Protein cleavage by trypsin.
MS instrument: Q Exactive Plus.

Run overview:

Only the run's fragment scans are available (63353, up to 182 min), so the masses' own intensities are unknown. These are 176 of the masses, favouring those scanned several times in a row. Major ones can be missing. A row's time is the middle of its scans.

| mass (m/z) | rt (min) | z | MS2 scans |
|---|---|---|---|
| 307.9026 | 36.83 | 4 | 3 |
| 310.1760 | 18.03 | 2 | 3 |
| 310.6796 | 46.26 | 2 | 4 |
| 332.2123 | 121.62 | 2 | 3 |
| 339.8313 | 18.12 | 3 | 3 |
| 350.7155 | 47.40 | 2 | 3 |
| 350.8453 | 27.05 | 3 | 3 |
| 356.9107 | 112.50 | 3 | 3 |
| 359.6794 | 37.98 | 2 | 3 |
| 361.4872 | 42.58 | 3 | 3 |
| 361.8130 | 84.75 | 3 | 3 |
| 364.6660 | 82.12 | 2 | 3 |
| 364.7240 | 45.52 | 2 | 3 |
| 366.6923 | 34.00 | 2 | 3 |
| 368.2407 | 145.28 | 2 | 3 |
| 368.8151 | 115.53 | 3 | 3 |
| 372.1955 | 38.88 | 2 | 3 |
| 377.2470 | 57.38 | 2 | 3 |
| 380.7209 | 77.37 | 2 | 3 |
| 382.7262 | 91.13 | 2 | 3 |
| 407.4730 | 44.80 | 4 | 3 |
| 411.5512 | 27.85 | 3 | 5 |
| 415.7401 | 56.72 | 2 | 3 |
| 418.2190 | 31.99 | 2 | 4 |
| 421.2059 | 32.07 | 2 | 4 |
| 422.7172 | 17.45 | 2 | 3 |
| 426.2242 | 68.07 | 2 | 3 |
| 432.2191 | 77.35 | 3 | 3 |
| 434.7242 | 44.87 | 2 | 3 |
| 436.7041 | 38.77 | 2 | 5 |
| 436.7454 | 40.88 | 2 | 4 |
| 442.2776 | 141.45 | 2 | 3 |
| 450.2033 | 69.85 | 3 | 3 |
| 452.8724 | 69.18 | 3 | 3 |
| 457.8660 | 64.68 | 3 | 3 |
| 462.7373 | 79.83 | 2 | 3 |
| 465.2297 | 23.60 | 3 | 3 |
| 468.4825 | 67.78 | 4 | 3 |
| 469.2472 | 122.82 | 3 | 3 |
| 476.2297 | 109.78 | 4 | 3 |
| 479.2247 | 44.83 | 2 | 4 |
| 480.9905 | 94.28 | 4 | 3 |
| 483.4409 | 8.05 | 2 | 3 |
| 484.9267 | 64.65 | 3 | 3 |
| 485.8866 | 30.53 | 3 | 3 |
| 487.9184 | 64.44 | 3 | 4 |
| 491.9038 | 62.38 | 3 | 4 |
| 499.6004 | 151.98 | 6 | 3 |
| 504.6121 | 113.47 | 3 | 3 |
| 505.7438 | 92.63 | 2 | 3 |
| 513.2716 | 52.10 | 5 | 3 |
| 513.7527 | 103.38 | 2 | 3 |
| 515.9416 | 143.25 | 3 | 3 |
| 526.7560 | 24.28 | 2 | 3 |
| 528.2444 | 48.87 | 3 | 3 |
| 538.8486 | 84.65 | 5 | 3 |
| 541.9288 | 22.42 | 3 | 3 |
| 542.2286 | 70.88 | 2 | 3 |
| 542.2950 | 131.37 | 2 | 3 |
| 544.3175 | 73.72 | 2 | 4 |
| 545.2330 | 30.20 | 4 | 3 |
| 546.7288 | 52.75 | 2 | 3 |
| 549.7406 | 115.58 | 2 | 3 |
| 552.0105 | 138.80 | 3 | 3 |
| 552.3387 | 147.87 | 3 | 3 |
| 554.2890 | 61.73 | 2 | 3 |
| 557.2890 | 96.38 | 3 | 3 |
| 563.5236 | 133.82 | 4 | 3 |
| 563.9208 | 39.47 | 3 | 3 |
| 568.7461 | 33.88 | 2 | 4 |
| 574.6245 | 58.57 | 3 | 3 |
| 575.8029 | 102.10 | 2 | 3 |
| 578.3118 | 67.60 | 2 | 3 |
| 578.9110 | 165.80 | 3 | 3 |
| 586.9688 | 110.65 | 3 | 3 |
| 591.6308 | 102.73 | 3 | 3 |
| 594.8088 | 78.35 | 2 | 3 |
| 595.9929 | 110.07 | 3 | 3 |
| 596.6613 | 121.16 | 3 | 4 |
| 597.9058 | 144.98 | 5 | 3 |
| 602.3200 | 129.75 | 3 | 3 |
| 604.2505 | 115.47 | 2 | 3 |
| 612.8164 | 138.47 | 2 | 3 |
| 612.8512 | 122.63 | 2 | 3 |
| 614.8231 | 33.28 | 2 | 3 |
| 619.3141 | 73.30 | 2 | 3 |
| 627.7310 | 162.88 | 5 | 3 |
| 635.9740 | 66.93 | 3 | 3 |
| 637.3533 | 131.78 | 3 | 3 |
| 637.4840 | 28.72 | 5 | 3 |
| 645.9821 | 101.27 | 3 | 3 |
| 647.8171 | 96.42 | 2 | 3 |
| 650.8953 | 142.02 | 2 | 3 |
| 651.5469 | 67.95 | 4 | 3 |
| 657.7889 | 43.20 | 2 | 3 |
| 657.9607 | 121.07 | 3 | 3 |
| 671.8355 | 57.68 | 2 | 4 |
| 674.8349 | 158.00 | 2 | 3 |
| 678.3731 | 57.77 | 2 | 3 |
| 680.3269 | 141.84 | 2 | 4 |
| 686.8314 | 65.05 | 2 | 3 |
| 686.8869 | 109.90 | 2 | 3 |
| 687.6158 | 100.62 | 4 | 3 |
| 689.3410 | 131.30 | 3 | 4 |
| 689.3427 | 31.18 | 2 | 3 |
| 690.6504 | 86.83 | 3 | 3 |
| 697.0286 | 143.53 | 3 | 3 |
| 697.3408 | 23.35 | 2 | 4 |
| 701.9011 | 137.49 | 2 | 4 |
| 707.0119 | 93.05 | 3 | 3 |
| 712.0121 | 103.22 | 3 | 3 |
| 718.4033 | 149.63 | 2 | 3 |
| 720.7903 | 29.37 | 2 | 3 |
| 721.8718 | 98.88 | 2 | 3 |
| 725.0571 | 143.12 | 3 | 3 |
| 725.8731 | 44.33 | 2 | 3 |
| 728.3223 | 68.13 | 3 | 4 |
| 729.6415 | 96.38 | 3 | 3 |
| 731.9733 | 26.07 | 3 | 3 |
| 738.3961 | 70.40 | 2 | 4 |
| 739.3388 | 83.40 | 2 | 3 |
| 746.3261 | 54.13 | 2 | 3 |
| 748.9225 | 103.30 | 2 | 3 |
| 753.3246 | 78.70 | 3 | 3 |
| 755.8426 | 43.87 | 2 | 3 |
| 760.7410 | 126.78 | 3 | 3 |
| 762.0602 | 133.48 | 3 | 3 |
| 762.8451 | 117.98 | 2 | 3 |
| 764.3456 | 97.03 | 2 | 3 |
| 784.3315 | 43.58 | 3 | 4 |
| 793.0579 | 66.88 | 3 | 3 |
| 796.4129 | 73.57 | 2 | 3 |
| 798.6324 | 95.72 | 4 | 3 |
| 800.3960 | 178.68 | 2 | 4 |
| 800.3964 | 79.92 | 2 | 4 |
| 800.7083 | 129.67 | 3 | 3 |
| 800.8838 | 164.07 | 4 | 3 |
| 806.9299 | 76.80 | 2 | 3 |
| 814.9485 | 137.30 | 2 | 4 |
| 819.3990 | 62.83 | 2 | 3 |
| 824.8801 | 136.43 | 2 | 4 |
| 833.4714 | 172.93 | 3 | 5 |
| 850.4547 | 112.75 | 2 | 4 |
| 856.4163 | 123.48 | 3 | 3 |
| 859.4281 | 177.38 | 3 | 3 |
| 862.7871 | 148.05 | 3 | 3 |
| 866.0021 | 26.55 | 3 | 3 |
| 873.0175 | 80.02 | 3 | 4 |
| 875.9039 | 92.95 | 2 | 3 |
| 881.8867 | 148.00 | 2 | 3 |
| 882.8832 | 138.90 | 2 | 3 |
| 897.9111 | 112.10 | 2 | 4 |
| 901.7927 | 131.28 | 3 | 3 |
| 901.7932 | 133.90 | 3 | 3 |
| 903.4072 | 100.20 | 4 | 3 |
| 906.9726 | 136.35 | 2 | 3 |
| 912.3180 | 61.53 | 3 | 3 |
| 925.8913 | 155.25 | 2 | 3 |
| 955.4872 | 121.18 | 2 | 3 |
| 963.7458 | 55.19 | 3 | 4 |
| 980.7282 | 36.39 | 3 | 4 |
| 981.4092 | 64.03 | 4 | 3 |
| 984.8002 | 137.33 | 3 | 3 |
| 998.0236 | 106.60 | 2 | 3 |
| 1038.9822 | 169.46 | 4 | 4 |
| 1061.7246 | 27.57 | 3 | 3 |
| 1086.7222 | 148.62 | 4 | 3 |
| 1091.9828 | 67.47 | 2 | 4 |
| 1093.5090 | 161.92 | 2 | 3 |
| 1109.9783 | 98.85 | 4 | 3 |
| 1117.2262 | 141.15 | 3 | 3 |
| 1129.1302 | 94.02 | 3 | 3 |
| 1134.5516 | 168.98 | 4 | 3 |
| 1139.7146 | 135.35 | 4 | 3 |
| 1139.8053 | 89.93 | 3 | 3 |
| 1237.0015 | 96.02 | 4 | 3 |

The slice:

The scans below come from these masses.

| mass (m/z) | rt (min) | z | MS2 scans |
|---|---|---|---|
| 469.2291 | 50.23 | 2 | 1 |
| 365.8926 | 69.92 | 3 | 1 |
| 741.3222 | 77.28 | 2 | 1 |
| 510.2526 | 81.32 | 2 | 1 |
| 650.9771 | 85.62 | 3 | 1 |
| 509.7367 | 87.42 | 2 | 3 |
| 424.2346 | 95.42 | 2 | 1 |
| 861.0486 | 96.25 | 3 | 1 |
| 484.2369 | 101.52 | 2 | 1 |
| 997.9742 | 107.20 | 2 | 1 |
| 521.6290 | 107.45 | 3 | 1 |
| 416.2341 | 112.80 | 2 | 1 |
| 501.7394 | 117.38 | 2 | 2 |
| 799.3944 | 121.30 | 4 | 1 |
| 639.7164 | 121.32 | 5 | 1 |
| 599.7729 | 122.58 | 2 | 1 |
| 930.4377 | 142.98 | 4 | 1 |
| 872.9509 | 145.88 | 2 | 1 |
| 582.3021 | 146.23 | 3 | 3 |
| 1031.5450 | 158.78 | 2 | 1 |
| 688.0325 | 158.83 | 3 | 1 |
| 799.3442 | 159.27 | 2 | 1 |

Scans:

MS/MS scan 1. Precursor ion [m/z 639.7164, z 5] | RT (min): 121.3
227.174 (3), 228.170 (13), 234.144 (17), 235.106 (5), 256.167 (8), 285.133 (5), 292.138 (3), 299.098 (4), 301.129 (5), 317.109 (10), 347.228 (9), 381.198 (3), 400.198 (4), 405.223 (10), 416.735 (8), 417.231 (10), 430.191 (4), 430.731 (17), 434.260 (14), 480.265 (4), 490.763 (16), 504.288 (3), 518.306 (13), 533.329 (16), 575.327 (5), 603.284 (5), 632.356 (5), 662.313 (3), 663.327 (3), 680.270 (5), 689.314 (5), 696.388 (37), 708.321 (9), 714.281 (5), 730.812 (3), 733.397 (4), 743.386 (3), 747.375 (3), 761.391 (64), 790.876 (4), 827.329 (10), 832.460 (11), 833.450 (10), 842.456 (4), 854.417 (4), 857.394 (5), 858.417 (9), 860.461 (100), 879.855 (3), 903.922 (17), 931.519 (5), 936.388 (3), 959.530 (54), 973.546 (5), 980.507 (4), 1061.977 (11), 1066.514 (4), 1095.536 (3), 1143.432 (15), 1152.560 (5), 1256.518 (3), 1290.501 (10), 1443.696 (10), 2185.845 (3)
Peak annotations: 227.174 = internal-LL, 234.144 = y2, 285.133 = internal-FH, 292.138 = b3, 301.129 = internal-HY, 317.109 = internal-GGSD, 347.228 = y3, 381.198 = b8 2+, 400.198 = internal-HYV, 405.223 = b4, 417.231 = y7 2+, 430.731 = b9 2+, 434.260 = y4, 480.265 = b10 2+, 490.763 = y8 2+, 518.306 = b5, 533.329 = y5, 575.327 = b6, 632.356 = b7, 689.314 = y18 3+, 696.388 = y6, 708.321 = y19 3+, 733.397 = a8, 743.386 = b16 2+, 761.391 = b8, 790.876 = y13 2+, 832.460 = a9, 833.450 = y7, 842.456 = b9-H2O, 860.461 = b9, 903.922 = y15 2+, 959.530 = b10, 980.507 = y8, 1061.977 = y19 2+, 1095.536 = y9, 1152.560 = y10, 1443.696 = y12
Peptide call: GPHLLGGEVVLGGSDPEHYQGDFHYVSLSK
Probability: 0.99

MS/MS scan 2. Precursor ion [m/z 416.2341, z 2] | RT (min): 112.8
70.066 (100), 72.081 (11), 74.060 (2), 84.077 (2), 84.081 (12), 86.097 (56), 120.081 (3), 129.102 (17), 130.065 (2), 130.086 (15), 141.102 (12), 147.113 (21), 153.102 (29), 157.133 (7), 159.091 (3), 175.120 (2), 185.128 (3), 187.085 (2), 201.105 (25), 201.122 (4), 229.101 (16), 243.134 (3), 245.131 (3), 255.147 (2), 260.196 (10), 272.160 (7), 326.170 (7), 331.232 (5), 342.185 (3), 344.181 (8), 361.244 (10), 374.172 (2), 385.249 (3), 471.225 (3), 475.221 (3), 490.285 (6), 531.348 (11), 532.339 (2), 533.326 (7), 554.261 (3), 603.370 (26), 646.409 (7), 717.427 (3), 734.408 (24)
Peak annotations: 70.066 = imm P, 74.060 = imm T, 84.081 = imm K-NH3, 86.097 = imm L/I, 129.102 = y1-H2O, 130.086 = y1-NH3, 147.113 = y1, 201.105 = a2, 229.101 = b2, 243.134 = internal-LE, 245.131 = internal-ML, 260.196 = y2, 326.170 = internal-LET-H2O, 342.185 = b3, 344.181 = internal-LET, 361.244 = y3, 374.172 = internal-MLE, 471.225 = b4, 475.221 = internal-MLET, 490.285 = y4, 554.261 = b5-H2O, 603.370 = y5, 734.408 = y6
Peptide call: PMLETLK
Probability: 0.99

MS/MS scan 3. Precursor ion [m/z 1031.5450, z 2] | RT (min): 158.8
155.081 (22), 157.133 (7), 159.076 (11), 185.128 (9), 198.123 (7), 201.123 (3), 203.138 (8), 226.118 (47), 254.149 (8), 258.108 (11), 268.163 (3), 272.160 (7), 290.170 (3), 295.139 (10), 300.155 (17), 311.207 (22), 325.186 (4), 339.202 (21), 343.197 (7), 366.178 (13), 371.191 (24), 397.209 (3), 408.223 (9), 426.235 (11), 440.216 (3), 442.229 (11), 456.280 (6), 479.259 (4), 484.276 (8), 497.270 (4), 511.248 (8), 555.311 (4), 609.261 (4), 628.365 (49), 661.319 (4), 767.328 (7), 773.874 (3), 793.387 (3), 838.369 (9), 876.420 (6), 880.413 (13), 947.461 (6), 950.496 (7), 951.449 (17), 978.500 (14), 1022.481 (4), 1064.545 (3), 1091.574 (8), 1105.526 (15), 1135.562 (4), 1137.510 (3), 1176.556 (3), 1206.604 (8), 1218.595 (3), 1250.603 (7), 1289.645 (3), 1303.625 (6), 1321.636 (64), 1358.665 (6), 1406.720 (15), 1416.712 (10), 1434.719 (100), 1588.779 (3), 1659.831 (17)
Peak annotations: 155.081 = internal-PG, 157.133 = a2, 159.076 = internal-AS, 185.128 = b2, 201.123 = internal-LS, 203.138 = y2, 226.118 = internal-PGA, 258.108 = internal-ADA, 268.163 = internal-LPG, 272.160 = a3, 290.170 = y3, 300.155 = b3, 339.202 = internal-LPGA, 343.197 = a4, 366.178 = internal-HLD, 371.191 = b4, 426.235 = internal-PGALS, 456.280 = y5-H2O, 484.276 = b5, 497.270 = internal-PGALSA, 555.311 = b6, 628.365 = y7, 661.319 = b14 2+, 950.496 = a11, 978.500 = b11, 1091.574 = b12, 1206.604 = b13, 1303.625 = b14-H2O, 1321.636 = b14, 1406.720 = a15, 1416.712 = b15-H2O, 1434.719 = b15, 1588.779 = b17, 1659.831 = b18
Peptide call: IADALASAAGHLDDLPGALSAL
Probability: 0.99

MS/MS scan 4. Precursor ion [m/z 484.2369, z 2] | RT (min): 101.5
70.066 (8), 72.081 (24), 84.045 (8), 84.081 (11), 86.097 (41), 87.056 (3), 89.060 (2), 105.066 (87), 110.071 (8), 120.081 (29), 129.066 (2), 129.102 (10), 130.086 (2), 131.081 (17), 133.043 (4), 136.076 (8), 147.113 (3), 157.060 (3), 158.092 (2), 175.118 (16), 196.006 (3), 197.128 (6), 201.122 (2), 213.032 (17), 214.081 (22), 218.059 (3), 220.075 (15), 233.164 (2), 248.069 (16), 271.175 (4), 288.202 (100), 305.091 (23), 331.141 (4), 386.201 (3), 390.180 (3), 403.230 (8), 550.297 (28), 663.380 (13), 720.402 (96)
Peak annotations: 86.097 = imm L/I, 120.081 = imm F, 133.043 = imm C(cam), 158.092 = y1-NH3, 175.118 = y1, 218.059 = internal-C(cam)G, 220.075 = a2, 248.069 = b2, 271.175 = y2-NH3, 288.202 = y2, 305.091 = b3, 331.141 = internal-C(cam)GL, 386.201 = y3-NH3, 403.230 = y3, 550.297 = y4, 663.380 = y5, 720.402 = y6
Peptide call: SC(cam)GLFDLR
Probability: 0.99

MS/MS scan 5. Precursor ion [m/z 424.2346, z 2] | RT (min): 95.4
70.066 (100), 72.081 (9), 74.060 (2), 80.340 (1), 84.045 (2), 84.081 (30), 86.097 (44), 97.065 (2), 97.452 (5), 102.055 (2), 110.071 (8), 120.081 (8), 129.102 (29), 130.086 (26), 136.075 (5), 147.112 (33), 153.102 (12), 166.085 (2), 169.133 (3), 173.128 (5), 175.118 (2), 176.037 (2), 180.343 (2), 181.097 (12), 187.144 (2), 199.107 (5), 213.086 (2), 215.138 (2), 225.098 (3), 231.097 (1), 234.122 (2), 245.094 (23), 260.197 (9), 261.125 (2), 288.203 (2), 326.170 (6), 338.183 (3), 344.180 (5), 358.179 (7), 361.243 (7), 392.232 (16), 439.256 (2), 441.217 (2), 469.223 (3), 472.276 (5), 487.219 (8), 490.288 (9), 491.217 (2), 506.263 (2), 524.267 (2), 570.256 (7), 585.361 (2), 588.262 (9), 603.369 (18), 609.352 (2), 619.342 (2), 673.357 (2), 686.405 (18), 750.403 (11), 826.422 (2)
Relative to scan 2, this peptide measures about 16.00 Da heavier. Shared peaks include that scan's y1, y2, y3, y4 and y5. Shifted by that mass: that scan's b2 to 245.094, b3 to 358.179, b4 to 487.219, y6 to 750.403.
Peak annotations: 70.066 = imm P, 74.060 = imm T, 84.045 = imm E-H2O, 84.081 = imm K-NH3, 86.097 = imm L/I, 102.055 = imm E, 129.102 = y1-H2O, 130.086 = y1-NH3, 147.112 = y1, 181.097 = b2-CH4SO, 187.144 = internal-TL-CO, 213.086 = internal-ET-H2O, 215.138 = internal-TL, 231.097 = internal-ET, 245.094 = b2, 260.197 = y2, 261.125 = internal-M(ox)L, 326.170 = internal-LET-H2O, 344.180 = internal-LET, 358.179 = b3, 361.243 = y3, 392.232 = precursor-CH4SO 2+, 472.276 = y4-H2O, 487.219 = b4, 490.288 = y4, 491.217 = internal-M(ox)LET, 524.267 = b5-CH4SO, 570.256 = b5-H2O, 585.361 = y5-H2O, 588.262 = b5, 603.369 = y5, 686.405 = y6-CH4SO, 750.403 = y6
Peptide call: PM(ox)LETLK
Probability: 0.99

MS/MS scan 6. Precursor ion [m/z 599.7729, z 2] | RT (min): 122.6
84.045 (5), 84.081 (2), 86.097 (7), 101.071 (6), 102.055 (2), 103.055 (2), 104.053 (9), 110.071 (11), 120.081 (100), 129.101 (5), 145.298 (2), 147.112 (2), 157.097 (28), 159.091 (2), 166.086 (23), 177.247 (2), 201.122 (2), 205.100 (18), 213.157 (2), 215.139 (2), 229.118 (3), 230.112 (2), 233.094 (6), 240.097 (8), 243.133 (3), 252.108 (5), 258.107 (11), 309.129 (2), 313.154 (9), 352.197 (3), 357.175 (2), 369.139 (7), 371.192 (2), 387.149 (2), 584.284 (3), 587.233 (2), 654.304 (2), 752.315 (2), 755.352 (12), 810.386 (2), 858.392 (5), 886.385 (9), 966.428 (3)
Peak annotations: none made
Peptide call: none found

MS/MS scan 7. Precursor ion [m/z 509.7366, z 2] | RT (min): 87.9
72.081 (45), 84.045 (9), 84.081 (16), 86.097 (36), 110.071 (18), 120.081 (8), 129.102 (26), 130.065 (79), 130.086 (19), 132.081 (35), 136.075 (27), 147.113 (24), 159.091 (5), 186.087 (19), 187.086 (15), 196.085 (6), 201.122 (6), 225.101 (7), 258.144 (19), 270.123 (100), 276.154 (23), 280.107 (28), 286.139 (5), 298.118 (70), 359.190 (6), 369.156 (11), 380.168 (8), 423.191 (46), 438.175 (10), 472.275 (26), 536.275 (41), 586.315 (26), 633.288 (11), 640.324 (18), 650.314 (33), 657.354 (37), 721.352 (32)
Peak annotations: 84.045 = a1, 84.081 = imm K-NH3, 86.097 = imm L/I, 129.102 = y1-H2O, 130.086 = y1-NH3, 147.113 = y1, 159.091 = imm W, 186.087 = internal-AN, 258.144 = y2-H2O, 270.123 = a2, 276.154 = y2, 280.107 = b2-H2O, 298.118 = b2, 359.190 = y3-CH4SO, 369.156 = b3, 423.191 = y3, 472.275 = y4-CH4SO, 536.275 = y4, 586.315 = y5-CH4SO, 633.288 = y5-NH3, 650.314 = y5, 657.354 = y6-CH4SO, 721.352 = y6
Peptide call: (pyro)-QWANLM(ox)EK
Probability: 0.99

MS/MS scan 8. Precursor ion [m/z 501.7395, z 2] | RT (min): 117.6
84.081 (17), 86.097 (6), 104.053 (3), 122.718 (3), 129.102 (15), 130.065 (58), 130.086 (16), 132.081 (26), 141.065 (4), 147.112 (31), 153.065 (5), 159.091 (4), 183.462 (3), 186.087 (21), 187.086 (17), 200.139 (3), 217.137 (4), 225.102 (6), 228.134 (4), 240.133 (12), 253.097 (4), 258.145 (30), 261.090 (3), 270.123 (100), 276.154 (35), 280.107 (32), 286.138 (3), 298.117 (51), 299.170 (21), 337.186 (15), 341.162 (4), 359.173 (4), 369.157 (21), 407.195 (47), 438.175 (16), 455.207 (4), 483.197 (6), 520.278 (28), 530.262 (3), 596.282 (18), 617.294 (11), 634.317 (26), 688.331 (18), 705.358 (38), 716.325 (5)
Against scan 7, the neutral mass is about 15.99 Da lighter. The peaks in common include that scan's b2, b3, y1 and y2. Shifted by that mass: that scan's y3 to 407.195, y4 to 520.278, y5 to 634.317, y6 to 705.358.
Peak annotations: 84.081 = imm K-NH3, 86.097 = imm L/I, 104.053 = imm M, 129.102 = y1-H2O, 130.086 = y1-NH3, 147.112 = y1, 159.091 = imm W, 186.087 = internal-AN, 200.139 = internal-NL-CO, 228.134 = internal-NL, 258.145 = y2-H2O, 261.090 = internal-ME, 270.123 = a2, 276.154 = y2, 280.107 = b2-H2O, 298.117 = b2, 299.170 = internal-ANL, 341.162 = a3, 359.173 = internal-NLM, 369.157 = b3, 407.195 = y3, 483.197 = b4, 520.278 = y4, 596.282 = b5, 617.294 = y5-NH3, 634.317 = y5, 688.331 = y6-NH3, 705.358 = y6
Peptide call: (pyro)-QWANLMEK
Probability: 0.99

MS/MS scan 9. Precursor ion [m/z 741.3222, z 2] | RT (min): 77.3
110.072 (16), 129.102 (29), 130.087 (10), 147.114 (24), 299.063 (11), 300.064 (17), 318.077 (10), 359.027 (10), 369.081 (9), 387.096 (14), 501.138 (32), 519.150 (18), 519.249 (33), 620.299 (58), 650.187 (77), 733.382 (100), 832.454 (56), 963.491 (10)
Peak annotations: 300.064 = b3-H2O, 318.077 = b3, 387.096 = b4-H2O, 501.138 = b5-H2O, 519.150 = b5, 519.249 = y5, 620.299 = y6, 650.187 = b6, 733.382 = y7, 832.454 = y8, 963.491 = y9
Peptide call: C(pyrocam)SSSNMVLTGSAER
Probability: 0.40

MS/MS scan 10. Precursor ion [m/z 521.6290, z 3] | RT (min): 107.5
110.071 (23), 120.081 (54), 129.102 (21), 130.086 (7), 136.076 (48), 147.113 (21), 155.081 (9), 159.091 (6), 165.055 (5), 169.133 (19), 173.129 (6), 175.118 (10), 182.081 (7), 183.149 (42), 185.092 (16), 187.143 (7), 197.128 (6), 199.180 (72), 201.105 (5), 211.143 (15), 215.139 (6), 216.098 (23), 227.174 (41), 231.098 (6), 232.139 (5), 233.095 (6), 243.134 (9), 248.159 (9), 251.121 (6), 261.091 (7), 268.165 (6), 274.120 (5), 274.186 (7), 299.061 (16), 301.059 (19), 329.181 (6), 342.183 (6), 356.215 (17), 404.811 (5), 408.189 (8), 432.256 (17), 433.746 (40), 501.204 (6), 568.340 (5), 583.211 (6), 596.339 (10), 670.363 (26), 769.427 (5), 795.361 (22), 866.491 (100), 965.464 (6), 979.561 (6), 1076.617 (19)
Peak annotations: 110.071 = imm H, 169.133 = internal-PV-CO, 175.118 = y1, 183.149 = internal-PL-CO, 197.128 = internal-PV, 199.180 = a2, 211.143 = internal-PL, 215.139 = internal-LE-CO, 227.174 = b2, 233.095 = internal-EM-CO, 243.134 = internal-LE, 261.091 = internal-EM, 274.186 = y2, 342.183 = internal-MPL, 356.215 = b3, 432.256 = y4, 433.746 = y8 2+, 670.363 = y6, 769.427 = y7, 866.491 = y8, 979.561 = y9, 1076.617 = y10
Peptide call: LLEMPLPVTHSAVR
Probability: 0.99

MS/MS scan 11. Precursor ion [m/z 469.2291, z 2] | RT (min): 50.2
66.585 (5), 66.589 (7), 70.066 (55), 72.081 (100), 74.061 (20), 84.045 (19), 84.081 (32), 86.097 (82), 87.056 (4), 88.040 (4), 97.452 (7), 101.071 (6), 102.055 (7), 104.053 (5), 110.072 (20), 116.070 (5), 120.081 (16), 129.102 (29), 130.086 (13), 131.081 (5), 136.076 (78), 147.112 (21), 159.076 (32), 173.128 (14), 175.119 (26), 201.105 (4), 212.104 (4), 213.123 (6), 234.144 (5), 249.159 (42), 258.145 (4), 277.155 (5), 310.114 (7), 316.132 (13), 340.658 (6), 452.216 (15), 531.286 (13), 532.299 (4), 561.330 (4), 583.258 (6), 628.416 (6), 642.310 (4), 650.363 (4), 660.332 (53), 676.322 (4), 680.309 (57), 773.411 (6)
Peak annotations: 70.066 = imm P, 72.081 = imm V, 74.061 = a1, 84.081 = imm K-NH3, 104.053 = imm M, 129.102 = y1-H2O, 130.086 = y1-NH3, 131.081 = a2, 147.112 = y1, 159.076 = b2, 234.144 = y2, 258.145 = b3, 316.132 = internal-PMS, 340.658 = y6 2+, 452.216 = y4, 583.258 = y5, 680.309 = y6
Peptide call: TGVPMSMSK
Probability: 0.99

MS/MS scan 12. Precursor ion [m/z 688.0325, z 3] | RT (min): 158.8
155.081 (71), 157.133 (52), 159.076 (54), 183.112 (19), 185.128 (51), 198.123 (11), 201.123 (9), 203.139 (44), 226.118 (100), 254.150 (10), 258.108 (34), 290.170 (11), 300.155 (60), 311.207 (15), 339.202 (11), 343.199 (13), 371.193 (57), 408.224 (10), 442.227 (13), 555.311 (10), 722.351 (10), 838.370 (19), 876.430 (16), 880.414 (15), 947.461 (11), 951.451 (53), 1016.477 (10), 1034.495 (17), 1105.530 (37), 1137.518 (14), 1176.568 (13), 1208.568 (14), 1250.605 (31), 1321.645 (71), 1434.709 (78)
The same neutral mass as scan 3, at another charge and at about the same time. The peaks in common include that scan's b2, b3, b4, b6, b14, b15, y2 and y3.
Peak annotations: 155.081 = internal-PG, 157.133 = a2, 159.076 = internal-AS, 183.112 = internal-LS-H2O, 185.128 = b2, 201.123 = internal-LS, 203.139 = y2, 226.118 = internal-PGA, 258.108 = internal-ADA, 290.170 = y3, 300.155 = b3, 339.202 = internal-LPGA, 343.199 = a4, 371.193 = b4, 555.311 = b6, 1321.645 = b14, 1434.709 = b15
Peptide call: IADALASAAGHLDDLPGALSAL
Probability: 0.90

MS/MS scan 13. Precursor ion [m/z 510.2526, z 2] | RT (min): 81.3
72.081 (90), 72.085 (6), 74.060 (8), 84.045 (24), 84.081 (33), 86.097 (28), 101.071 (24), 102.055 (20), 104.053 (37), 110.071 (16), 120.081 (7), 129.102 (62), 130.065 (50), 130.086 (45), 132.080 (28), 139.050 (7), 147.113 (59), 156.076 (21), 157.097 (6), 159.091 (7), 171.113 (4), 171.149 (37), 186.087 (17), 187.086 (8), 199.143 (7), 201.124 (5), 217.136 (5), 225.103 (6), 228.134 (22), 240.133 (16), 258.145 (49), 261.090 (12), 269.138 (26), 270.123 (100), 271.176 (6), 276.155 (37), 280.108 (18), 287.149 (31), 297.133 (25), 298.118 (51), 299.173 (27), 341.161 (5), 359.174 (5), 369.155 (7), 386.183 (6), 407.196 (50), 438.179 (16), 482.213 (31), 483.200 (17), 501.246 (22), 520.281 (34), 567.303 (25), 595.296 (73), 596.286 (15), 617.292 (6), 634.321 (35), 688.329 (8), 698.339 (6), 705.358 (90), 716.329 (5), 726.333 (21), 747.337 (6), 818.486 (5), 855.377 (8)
Compared with scan 8, the neutral mass is about 17.03 Da heavier. Recurring here: that scan's y1, y2, y3, y4, y5 and y6. Shifted by that mass: scan 8's b3 to 386.183.
Peak annotations: 84.045 = imm E-H2O, 84.081 = imm K-NH3, 86.097 = imm L/I, 101.071 = a1, 102.055 = imm E, 104.053 = imm M, 129.102 = y1-H2O, 130.086 = y1-NH3, 147.113 = y1, 159.091 = imm W, 186.087 = internal-AN, 228.134 = internal-NL, 258.145 = y2-H2O, 261.090 = internal-ME, 276.155 = y2, 287.149 = a2, 297.133 = b2-H2O, 298.118 = b2-NH3, 299.173 = internal-ANL, 359.174 = internal-NLM, 369.155 = b3-NH3, 386.183 = b3, 407.196 = y3, 482.213 = b4-H2O, 483.200 = b4-NH3, 501.246 = precursor-H2O 2+, 520.281 = y4, 595.296 = b5-H2O, 596.286 = b5-NH3, 617.292 = y5-NH3, 634.321 = y5, 688.329 = y6-NH3, 705.358 = y6, 726.333 = b6-H2O, 855.377 = b7-H2O
Peptide call: QWANLMEK
Probability: 0.99

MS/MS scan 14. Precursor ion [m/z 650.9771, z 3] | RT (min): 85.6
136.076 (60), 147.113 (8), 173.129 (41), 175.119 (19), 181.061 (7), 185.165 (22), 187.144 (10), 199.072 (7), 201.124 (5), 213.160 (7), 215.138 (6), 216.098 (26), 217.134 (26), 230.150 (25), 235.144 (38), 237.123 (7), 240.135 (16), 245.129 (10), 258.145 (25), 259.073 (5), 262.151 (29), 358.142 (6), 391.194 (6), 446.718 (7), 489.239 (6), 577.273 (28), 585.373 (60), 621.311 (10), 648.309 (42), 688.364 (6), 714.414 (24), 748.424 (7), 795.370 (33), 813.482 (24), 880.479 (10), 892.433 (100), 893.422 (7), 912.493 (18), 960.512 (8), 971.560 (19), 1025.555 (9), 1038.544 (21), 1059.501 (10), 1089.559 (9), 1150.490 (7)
Peak annotations: 175.119 = y1, 199.072 = b2-NH3, 216.098 = b2, 262.151 = y2, 391.194 = y3, 446.718 = y7 2+, 577.273 = y4, 648.309 = y5, 892.433 = y7, 1059.501 = b9
Peptide call: SQTLEKNEEPFAWESR
Probability: 0.99
Probably mixed in: VLEM(ox)VEPLVTR, 2+, precursor 651.36. Ions: 213.160 = b2, 489.239 = b4, 585.373 = y5, 714.414 = y6, 813.482 = y7, 1089.559 = y9

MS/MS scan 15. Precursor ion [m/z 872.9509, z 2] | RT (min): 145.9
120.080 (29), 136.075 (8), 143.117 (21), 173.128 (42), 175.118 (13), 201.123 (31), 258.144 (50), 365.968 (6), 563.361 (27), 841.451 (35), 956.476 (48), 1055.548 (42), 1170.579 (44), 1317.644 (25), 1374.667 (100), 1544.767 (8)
Peak annotations: 120.080 = imm F, 136.075 = imm Y, 173.128 = a2, 175.118 = y1, 201.123 = b2, 258.144 = b3, 563.361 = y4, 841.451 = y6, 956.476 = y7, 1055.548 = y8, 1170.579 = y9, 1317.644 = y10, 1374.667 = y11, 1544.767 = y13
Peptide call: SLGIGFDVDYDFLKR
Probability: 0.99

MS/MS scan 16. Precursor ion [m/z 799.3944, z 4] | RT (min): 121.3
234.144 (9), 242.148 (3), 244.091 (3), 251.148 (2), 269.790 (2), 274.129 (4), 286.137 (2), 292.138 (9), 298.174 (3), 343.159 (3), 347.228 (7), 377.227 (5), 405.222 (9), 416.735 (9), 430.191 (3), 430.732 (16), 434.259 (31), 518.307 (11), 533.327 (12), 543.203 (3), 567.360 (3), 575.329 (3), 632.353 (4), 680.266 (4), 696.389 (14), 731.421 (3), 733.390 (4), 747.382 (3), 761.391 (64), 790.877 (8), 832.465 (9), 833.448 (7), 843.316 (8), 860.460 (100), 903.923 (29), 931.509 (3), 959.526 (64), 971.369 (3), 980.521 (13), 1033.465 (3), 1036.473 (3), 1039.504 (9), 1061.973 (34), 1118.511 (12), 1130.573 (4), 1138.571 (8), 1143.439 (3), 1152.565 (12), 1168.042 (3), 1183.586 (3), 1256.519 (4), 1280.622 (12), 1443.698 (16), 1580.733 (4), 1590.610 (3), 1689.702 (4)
The same neutral mass as scan 1, at another charge and at about the same time. The peaks in common include scan 1's y6, y7, y8, y10, y12, y13 2+, y15 2+ and y19 2+.
Peak annotations: 234.144 = y2, 244.091 = internal-GGE, 251.148 = internal-HL, 274.129 = b3-H2O, 286.137 = internal-GEV, 292.138 = b3, 343.159 = internal-GGEV, 347.228 = y3, 377.227 = a4, 405.222 = b4, 430.732 = b9 2+, 434.259 = y4, 518.307 = b5, 533.327 = y5, 575.329 = b6, 632.353 = b7, 696.389 = y6, 761.391 = b8, 790.877 = y13 2+, 832.465 = a9, 833.448 = y7, 860.460 = b9, 903.923 = y15 2+, 959.526 = b10, 980.521 = y8, 1033.465 = y18 2+, 1061.973 = y19 2+, 1118.511 = y20 2+, 1152.565 = y10, 1168.042 = y21 2+, 1280.622 = y11, 1443.698 = y12, 1580.733 = y13
Peptide call: GPHLLGGEVVLGGSDPEHYQGDFHYVSLSK
Probability: 0.99

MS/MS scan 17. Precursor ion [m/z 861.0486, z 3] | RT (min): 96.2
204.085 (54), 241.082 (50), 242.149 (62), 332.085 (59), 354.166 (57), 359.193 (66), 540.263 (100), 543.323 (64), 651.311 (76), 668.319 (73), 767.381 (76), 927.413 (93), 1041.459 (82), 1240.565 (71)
Peak annotations: 241.082 = b2, 242.149 = internal-LQ, 354.166 = b3, 359.193 = y3-H2O, 540.263 = y4, 651.311 = y5-NH3, 668.319 = y5, 767.381 = y6, 927.413 = y7, 1041.459 = y8, 1240.565 = y10
Peptide call: (pyro)-QELQNSGLTEEEAQNC(cam)VQYETK
Probability: 0.90

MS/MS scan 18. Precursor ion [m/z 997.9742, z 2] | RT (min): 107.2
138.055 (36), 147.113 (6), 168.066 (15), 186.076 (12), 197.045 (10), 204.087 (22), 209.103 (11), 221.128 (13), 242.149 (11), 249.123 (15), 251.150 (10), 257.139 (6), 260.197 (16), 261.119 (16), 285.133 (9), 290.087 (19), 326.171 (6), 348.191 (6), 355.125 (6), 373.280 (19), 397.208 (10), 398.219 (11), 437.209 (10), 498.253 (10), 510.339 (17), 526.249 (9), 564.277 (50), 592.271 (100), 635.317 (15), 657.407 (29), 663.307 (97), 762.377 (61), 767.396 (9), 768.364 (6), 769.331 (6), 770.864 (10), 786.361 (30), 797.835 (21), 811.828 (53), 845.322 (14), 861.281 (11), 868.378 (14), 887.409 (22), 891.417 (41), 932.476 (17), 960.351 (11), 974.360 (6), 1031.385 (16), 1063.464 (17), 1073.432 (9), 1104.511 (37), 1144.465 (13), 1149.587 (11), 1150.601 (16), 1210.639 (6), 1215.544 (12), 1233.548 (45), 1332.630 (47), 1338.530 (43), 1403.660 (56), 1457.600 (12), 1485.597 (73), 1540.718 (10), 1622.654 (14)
Peak annotations: 147.113 = y1, 209.103 = internal-HA, 251.150 = internal-HI, 257.139 = internal-FH-CO, 260.197 = y2, 285.133 = internal-FH, 326.171 = b3, 373.280 = y3, 398.219 = internal-FHI, 510.339 = y4, 564.277 = a5, 592.271 = b5, 635.317 = a6, 657.407 = y5, 663.307 = b6, 762.377 = b7, 770.864 = y13 2+, 811.828 = b14 2+, 868.378 = b15 2+, 891.417 = b8, 1063.464 = b10, 1104.511 = y9, 1215.544 = y10-H2O, 1233.548 = y10, 1332.630 = y11, 1338.530 = b12, 1403.660 = y12, 1457.600 = a13, 1485.597 = b13, 1540.718 = y13, 1622.654 = b14
Peptide call: (pyro)-QLTEHAVEGDC(cam)DFHILK
Probability: 0.90

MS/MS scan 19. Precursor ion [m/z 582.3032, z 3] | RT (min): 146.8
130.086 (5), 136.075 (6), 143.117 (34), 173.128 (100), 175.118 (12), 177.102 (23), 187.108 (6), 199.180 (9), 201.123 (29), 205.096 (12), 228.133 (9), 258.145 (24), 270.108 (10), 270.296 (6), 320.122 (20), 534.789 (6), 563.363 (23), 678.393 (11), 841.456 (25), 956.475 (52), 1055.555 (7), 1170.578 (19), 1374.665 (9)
The same neutral mass as scan 15, at another charge. Recurring here: scan 15's b3, y1, y4, y6, y7, y8, y9 and y11.
Peak annotations: 136.075 = imm Y, 173.128 = a2, 175.118 = y1, 177.102 = internal-GF-CO, 201.123 = b2, 205.096 = internal-GF, 228.133 = internal-GIG, 258.145 = b3, 320.122 = internal-GFD, 563.363 = y4, 678.393 = y5, 841.456 = y6, 956.475 = y7, 1055.555 = y8, 1170.578 = y9, 1374.665 = y11
Peptide call: SLGIGFDVDYDFLKR
Probability: 0.99

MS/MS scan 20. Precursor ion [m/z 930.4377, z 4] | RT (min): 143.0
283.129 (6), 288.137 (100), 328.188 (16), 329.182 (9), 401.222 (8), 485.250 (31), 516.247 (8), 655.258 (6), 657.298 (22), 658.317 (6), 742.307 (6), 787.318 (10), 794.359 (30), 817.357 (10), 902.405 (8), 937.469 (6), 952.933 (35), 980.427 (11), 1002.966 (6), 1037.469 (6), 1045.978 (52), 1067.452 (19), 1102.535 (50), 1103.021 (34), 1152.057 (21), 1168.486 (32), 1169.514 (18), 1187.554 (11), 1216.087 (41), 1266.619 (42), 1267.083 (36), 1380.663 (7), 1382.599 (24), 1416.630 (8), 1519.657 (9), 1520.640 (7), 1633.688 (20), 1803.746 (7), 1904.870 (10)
Peak annotations: 288.137 = b3, 328.188 = internal-VLD, 329.182 = internal-NLT, 401.222 = b4, 485.250 = y3, 516.247 = b5, 657.298 = y5, 742.307 = b7-NH3, 794.359 = y6, 817.357 = y14 2+, 902.405 = y16 2+, 952.933 = y17 2+, 980.427 = y8, 1037.469 = y19-NH3 2+, 1045.978 = y19 2+, 1067.452 = y9, 1102.535 = y20 2+, 1152.057 = y21 2+, 1168.486 = y10, 1169.514 = b11-H2O, 1187.554 = b11, 1216.087 = y23 2+, 1266.619 = y24 2+, 1382.599 = y12, 1416.630 = b14, 1519.657 = y13, 1633.688 = y14, 1904.870 = y17
Peptide call: GMVLDENSNNLTGAVISVTGINHDVTSGEHGDYFR
Probability: 0.99

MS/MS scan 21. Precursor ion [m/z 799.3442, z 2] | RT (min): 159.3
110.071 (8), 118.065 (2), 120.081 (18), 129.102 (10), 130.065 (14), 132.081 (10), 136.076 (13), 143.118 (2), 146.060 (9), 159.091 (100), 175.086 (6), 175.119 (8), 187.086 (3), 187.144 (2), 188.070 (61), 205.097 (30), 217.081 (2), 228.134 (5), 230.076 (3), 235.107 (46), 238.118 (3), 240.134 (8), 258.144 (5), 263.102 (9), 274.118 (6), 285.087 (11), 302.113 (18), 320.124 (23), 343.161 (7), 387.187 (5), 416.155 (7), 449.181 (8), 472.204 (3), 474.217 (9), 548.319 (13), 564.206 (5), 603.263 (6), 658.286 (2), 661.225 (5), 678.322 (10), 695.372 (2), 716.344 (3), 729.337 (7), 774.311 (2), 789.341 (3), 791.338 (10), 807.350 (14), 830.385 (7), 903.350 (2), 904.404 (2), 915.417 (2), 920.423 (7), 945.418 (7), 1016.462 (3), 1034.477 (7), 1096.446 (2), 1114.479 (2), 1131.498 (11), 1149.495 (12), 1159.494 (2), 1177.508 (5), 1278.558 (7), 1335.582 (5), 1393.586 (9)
Peak annotations: 120.081 = imm F, 159.091 = imm W, 187.086 = y1-H2O, 205.097 = y1, 217.081 = internal-TD, 228.134 = internal-NL, 230.076 = internal-DN, 235.107 = a2, 240.134 = internal-EK-H2O, 258.144 = internal-EK, 263.102 = b2, 302.113 = y2-H2O, 320.124 = y2, 343.161 = internal-DNL, 387.187 = internal-EKE, 416.155 = internal-WDN, 449.181 = b3, 472.204 = internal-DNLE, 474.217 = internal-KETD, 564.206 = b4, 661.225 = b5-NH3, 774.311 = b6-NH3, 789.341 = y6-H2O, 791.338 = b6, 807.350 = y6, 903.350 = b7-NH3, 1016.462 = y8-H2O, 1034.477 = y8, 1131.498 = y9-H2O, 1149.495 = y9, 1159.494 = b9-H2O, 1177.508 = b9, 1278.558 = b10, 1335.582 = y10, 1393.586 = b11
Peptide call: DFWDNLEKETDW
Probability: 0.99

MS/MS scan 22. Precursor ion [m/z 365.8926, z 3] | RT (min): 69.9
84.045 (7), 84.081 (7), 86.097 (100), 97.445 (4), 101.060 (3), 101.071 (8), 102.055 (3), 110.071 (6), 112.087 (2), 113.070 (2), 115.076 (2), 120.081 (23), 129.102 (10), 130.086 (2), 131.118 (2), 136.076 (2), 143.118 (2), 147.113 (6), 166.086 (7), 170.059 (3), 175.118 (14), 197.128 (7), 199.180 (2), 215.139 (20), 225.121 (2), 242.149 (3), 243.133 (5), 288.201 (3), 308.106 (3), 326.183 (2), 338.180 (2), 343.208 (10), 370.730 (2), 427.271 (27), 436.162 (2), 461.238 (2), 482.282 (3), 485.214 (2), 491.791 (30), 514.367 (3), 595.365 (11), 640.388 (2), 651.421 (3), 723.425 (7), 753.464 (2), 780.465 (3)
Peak annotations: 84.045 = imm E-H2O, 86.097 = imm L/I, 101.071 = imm Q, 102.055 = imm E, 112.087 = imm R-NH3, 175.118 = y1, 215.139 = a2, 225.121 = b2-H2O, 242.149 = internal-LQ, 243.133 = b2, 326.183 = y3-NH3, 343.208 = y3, 370.730 = y6 2+, 427.271 = y7 2+, 482.282 = y4-NH3, 491.791 = y8 2+, 595.365 = y5-NH3, 723.425 = y6-NH3, 753.464 = b6
Peptide call: LELQLRPAR
Probability: 0.99

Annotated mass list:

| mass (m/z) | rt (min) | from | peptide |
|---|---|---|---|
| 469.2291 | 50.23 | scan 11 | TGVPMSMSK |
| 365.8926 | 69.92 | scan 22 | LELQLRPAR |
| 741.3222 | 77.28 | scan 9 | C(pyrocam)SSSNMVLTGSAER (only a guess) |
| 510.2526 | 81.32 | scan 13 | QWANLMEK |
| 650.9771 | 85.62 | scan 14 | SQTLEKNEEPFAWESR |
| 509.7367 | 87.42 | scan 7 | (pyro)-QWANLM(ox)EK |
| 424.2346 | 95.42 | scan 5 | PM(ox)LETLK |
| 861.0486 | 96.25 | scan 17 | (pyro)-QELQNSGLTEEEAQNC(cam)VQYETK |
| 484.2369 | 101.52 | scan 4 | SC(cam)GLFDLR |
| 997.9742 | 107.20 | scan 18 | (pyro)-QLTEHAVEGDC(cam)DFHILK |
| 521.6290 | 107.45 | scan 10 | LLEMPLPVTHSAVR |
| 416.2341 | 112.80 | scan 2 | PMLETLK |
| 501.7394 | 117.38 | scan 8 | (pyro)-QWANLMEK |
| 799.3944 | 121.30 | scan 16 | GPHLLGGEVVLGGSDPEHYQGDFHYVSLSK |
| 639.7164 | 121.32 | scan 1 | GPHLLGGEVVLGGSDPEHYQGDFHYVSLSK |
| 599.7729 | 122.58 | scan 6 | unlabelled |
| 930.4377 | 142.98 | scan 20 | GMVLDENSNNLTGAVISVTGINHDVTSGEHGDYFR |
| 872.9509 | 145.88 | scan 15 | SLGIGFDVDYDFLKR |
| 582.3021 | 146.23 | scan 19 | SLGIGFDVDYDFLKR |
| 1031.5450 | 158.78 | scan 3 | IADALASAAGHLDDLPGALSAL |
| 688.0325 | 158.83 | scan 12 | IADALASAAGHLDDLPGALSAL |
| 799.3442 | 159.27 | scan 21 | DFWDNLEKETDW |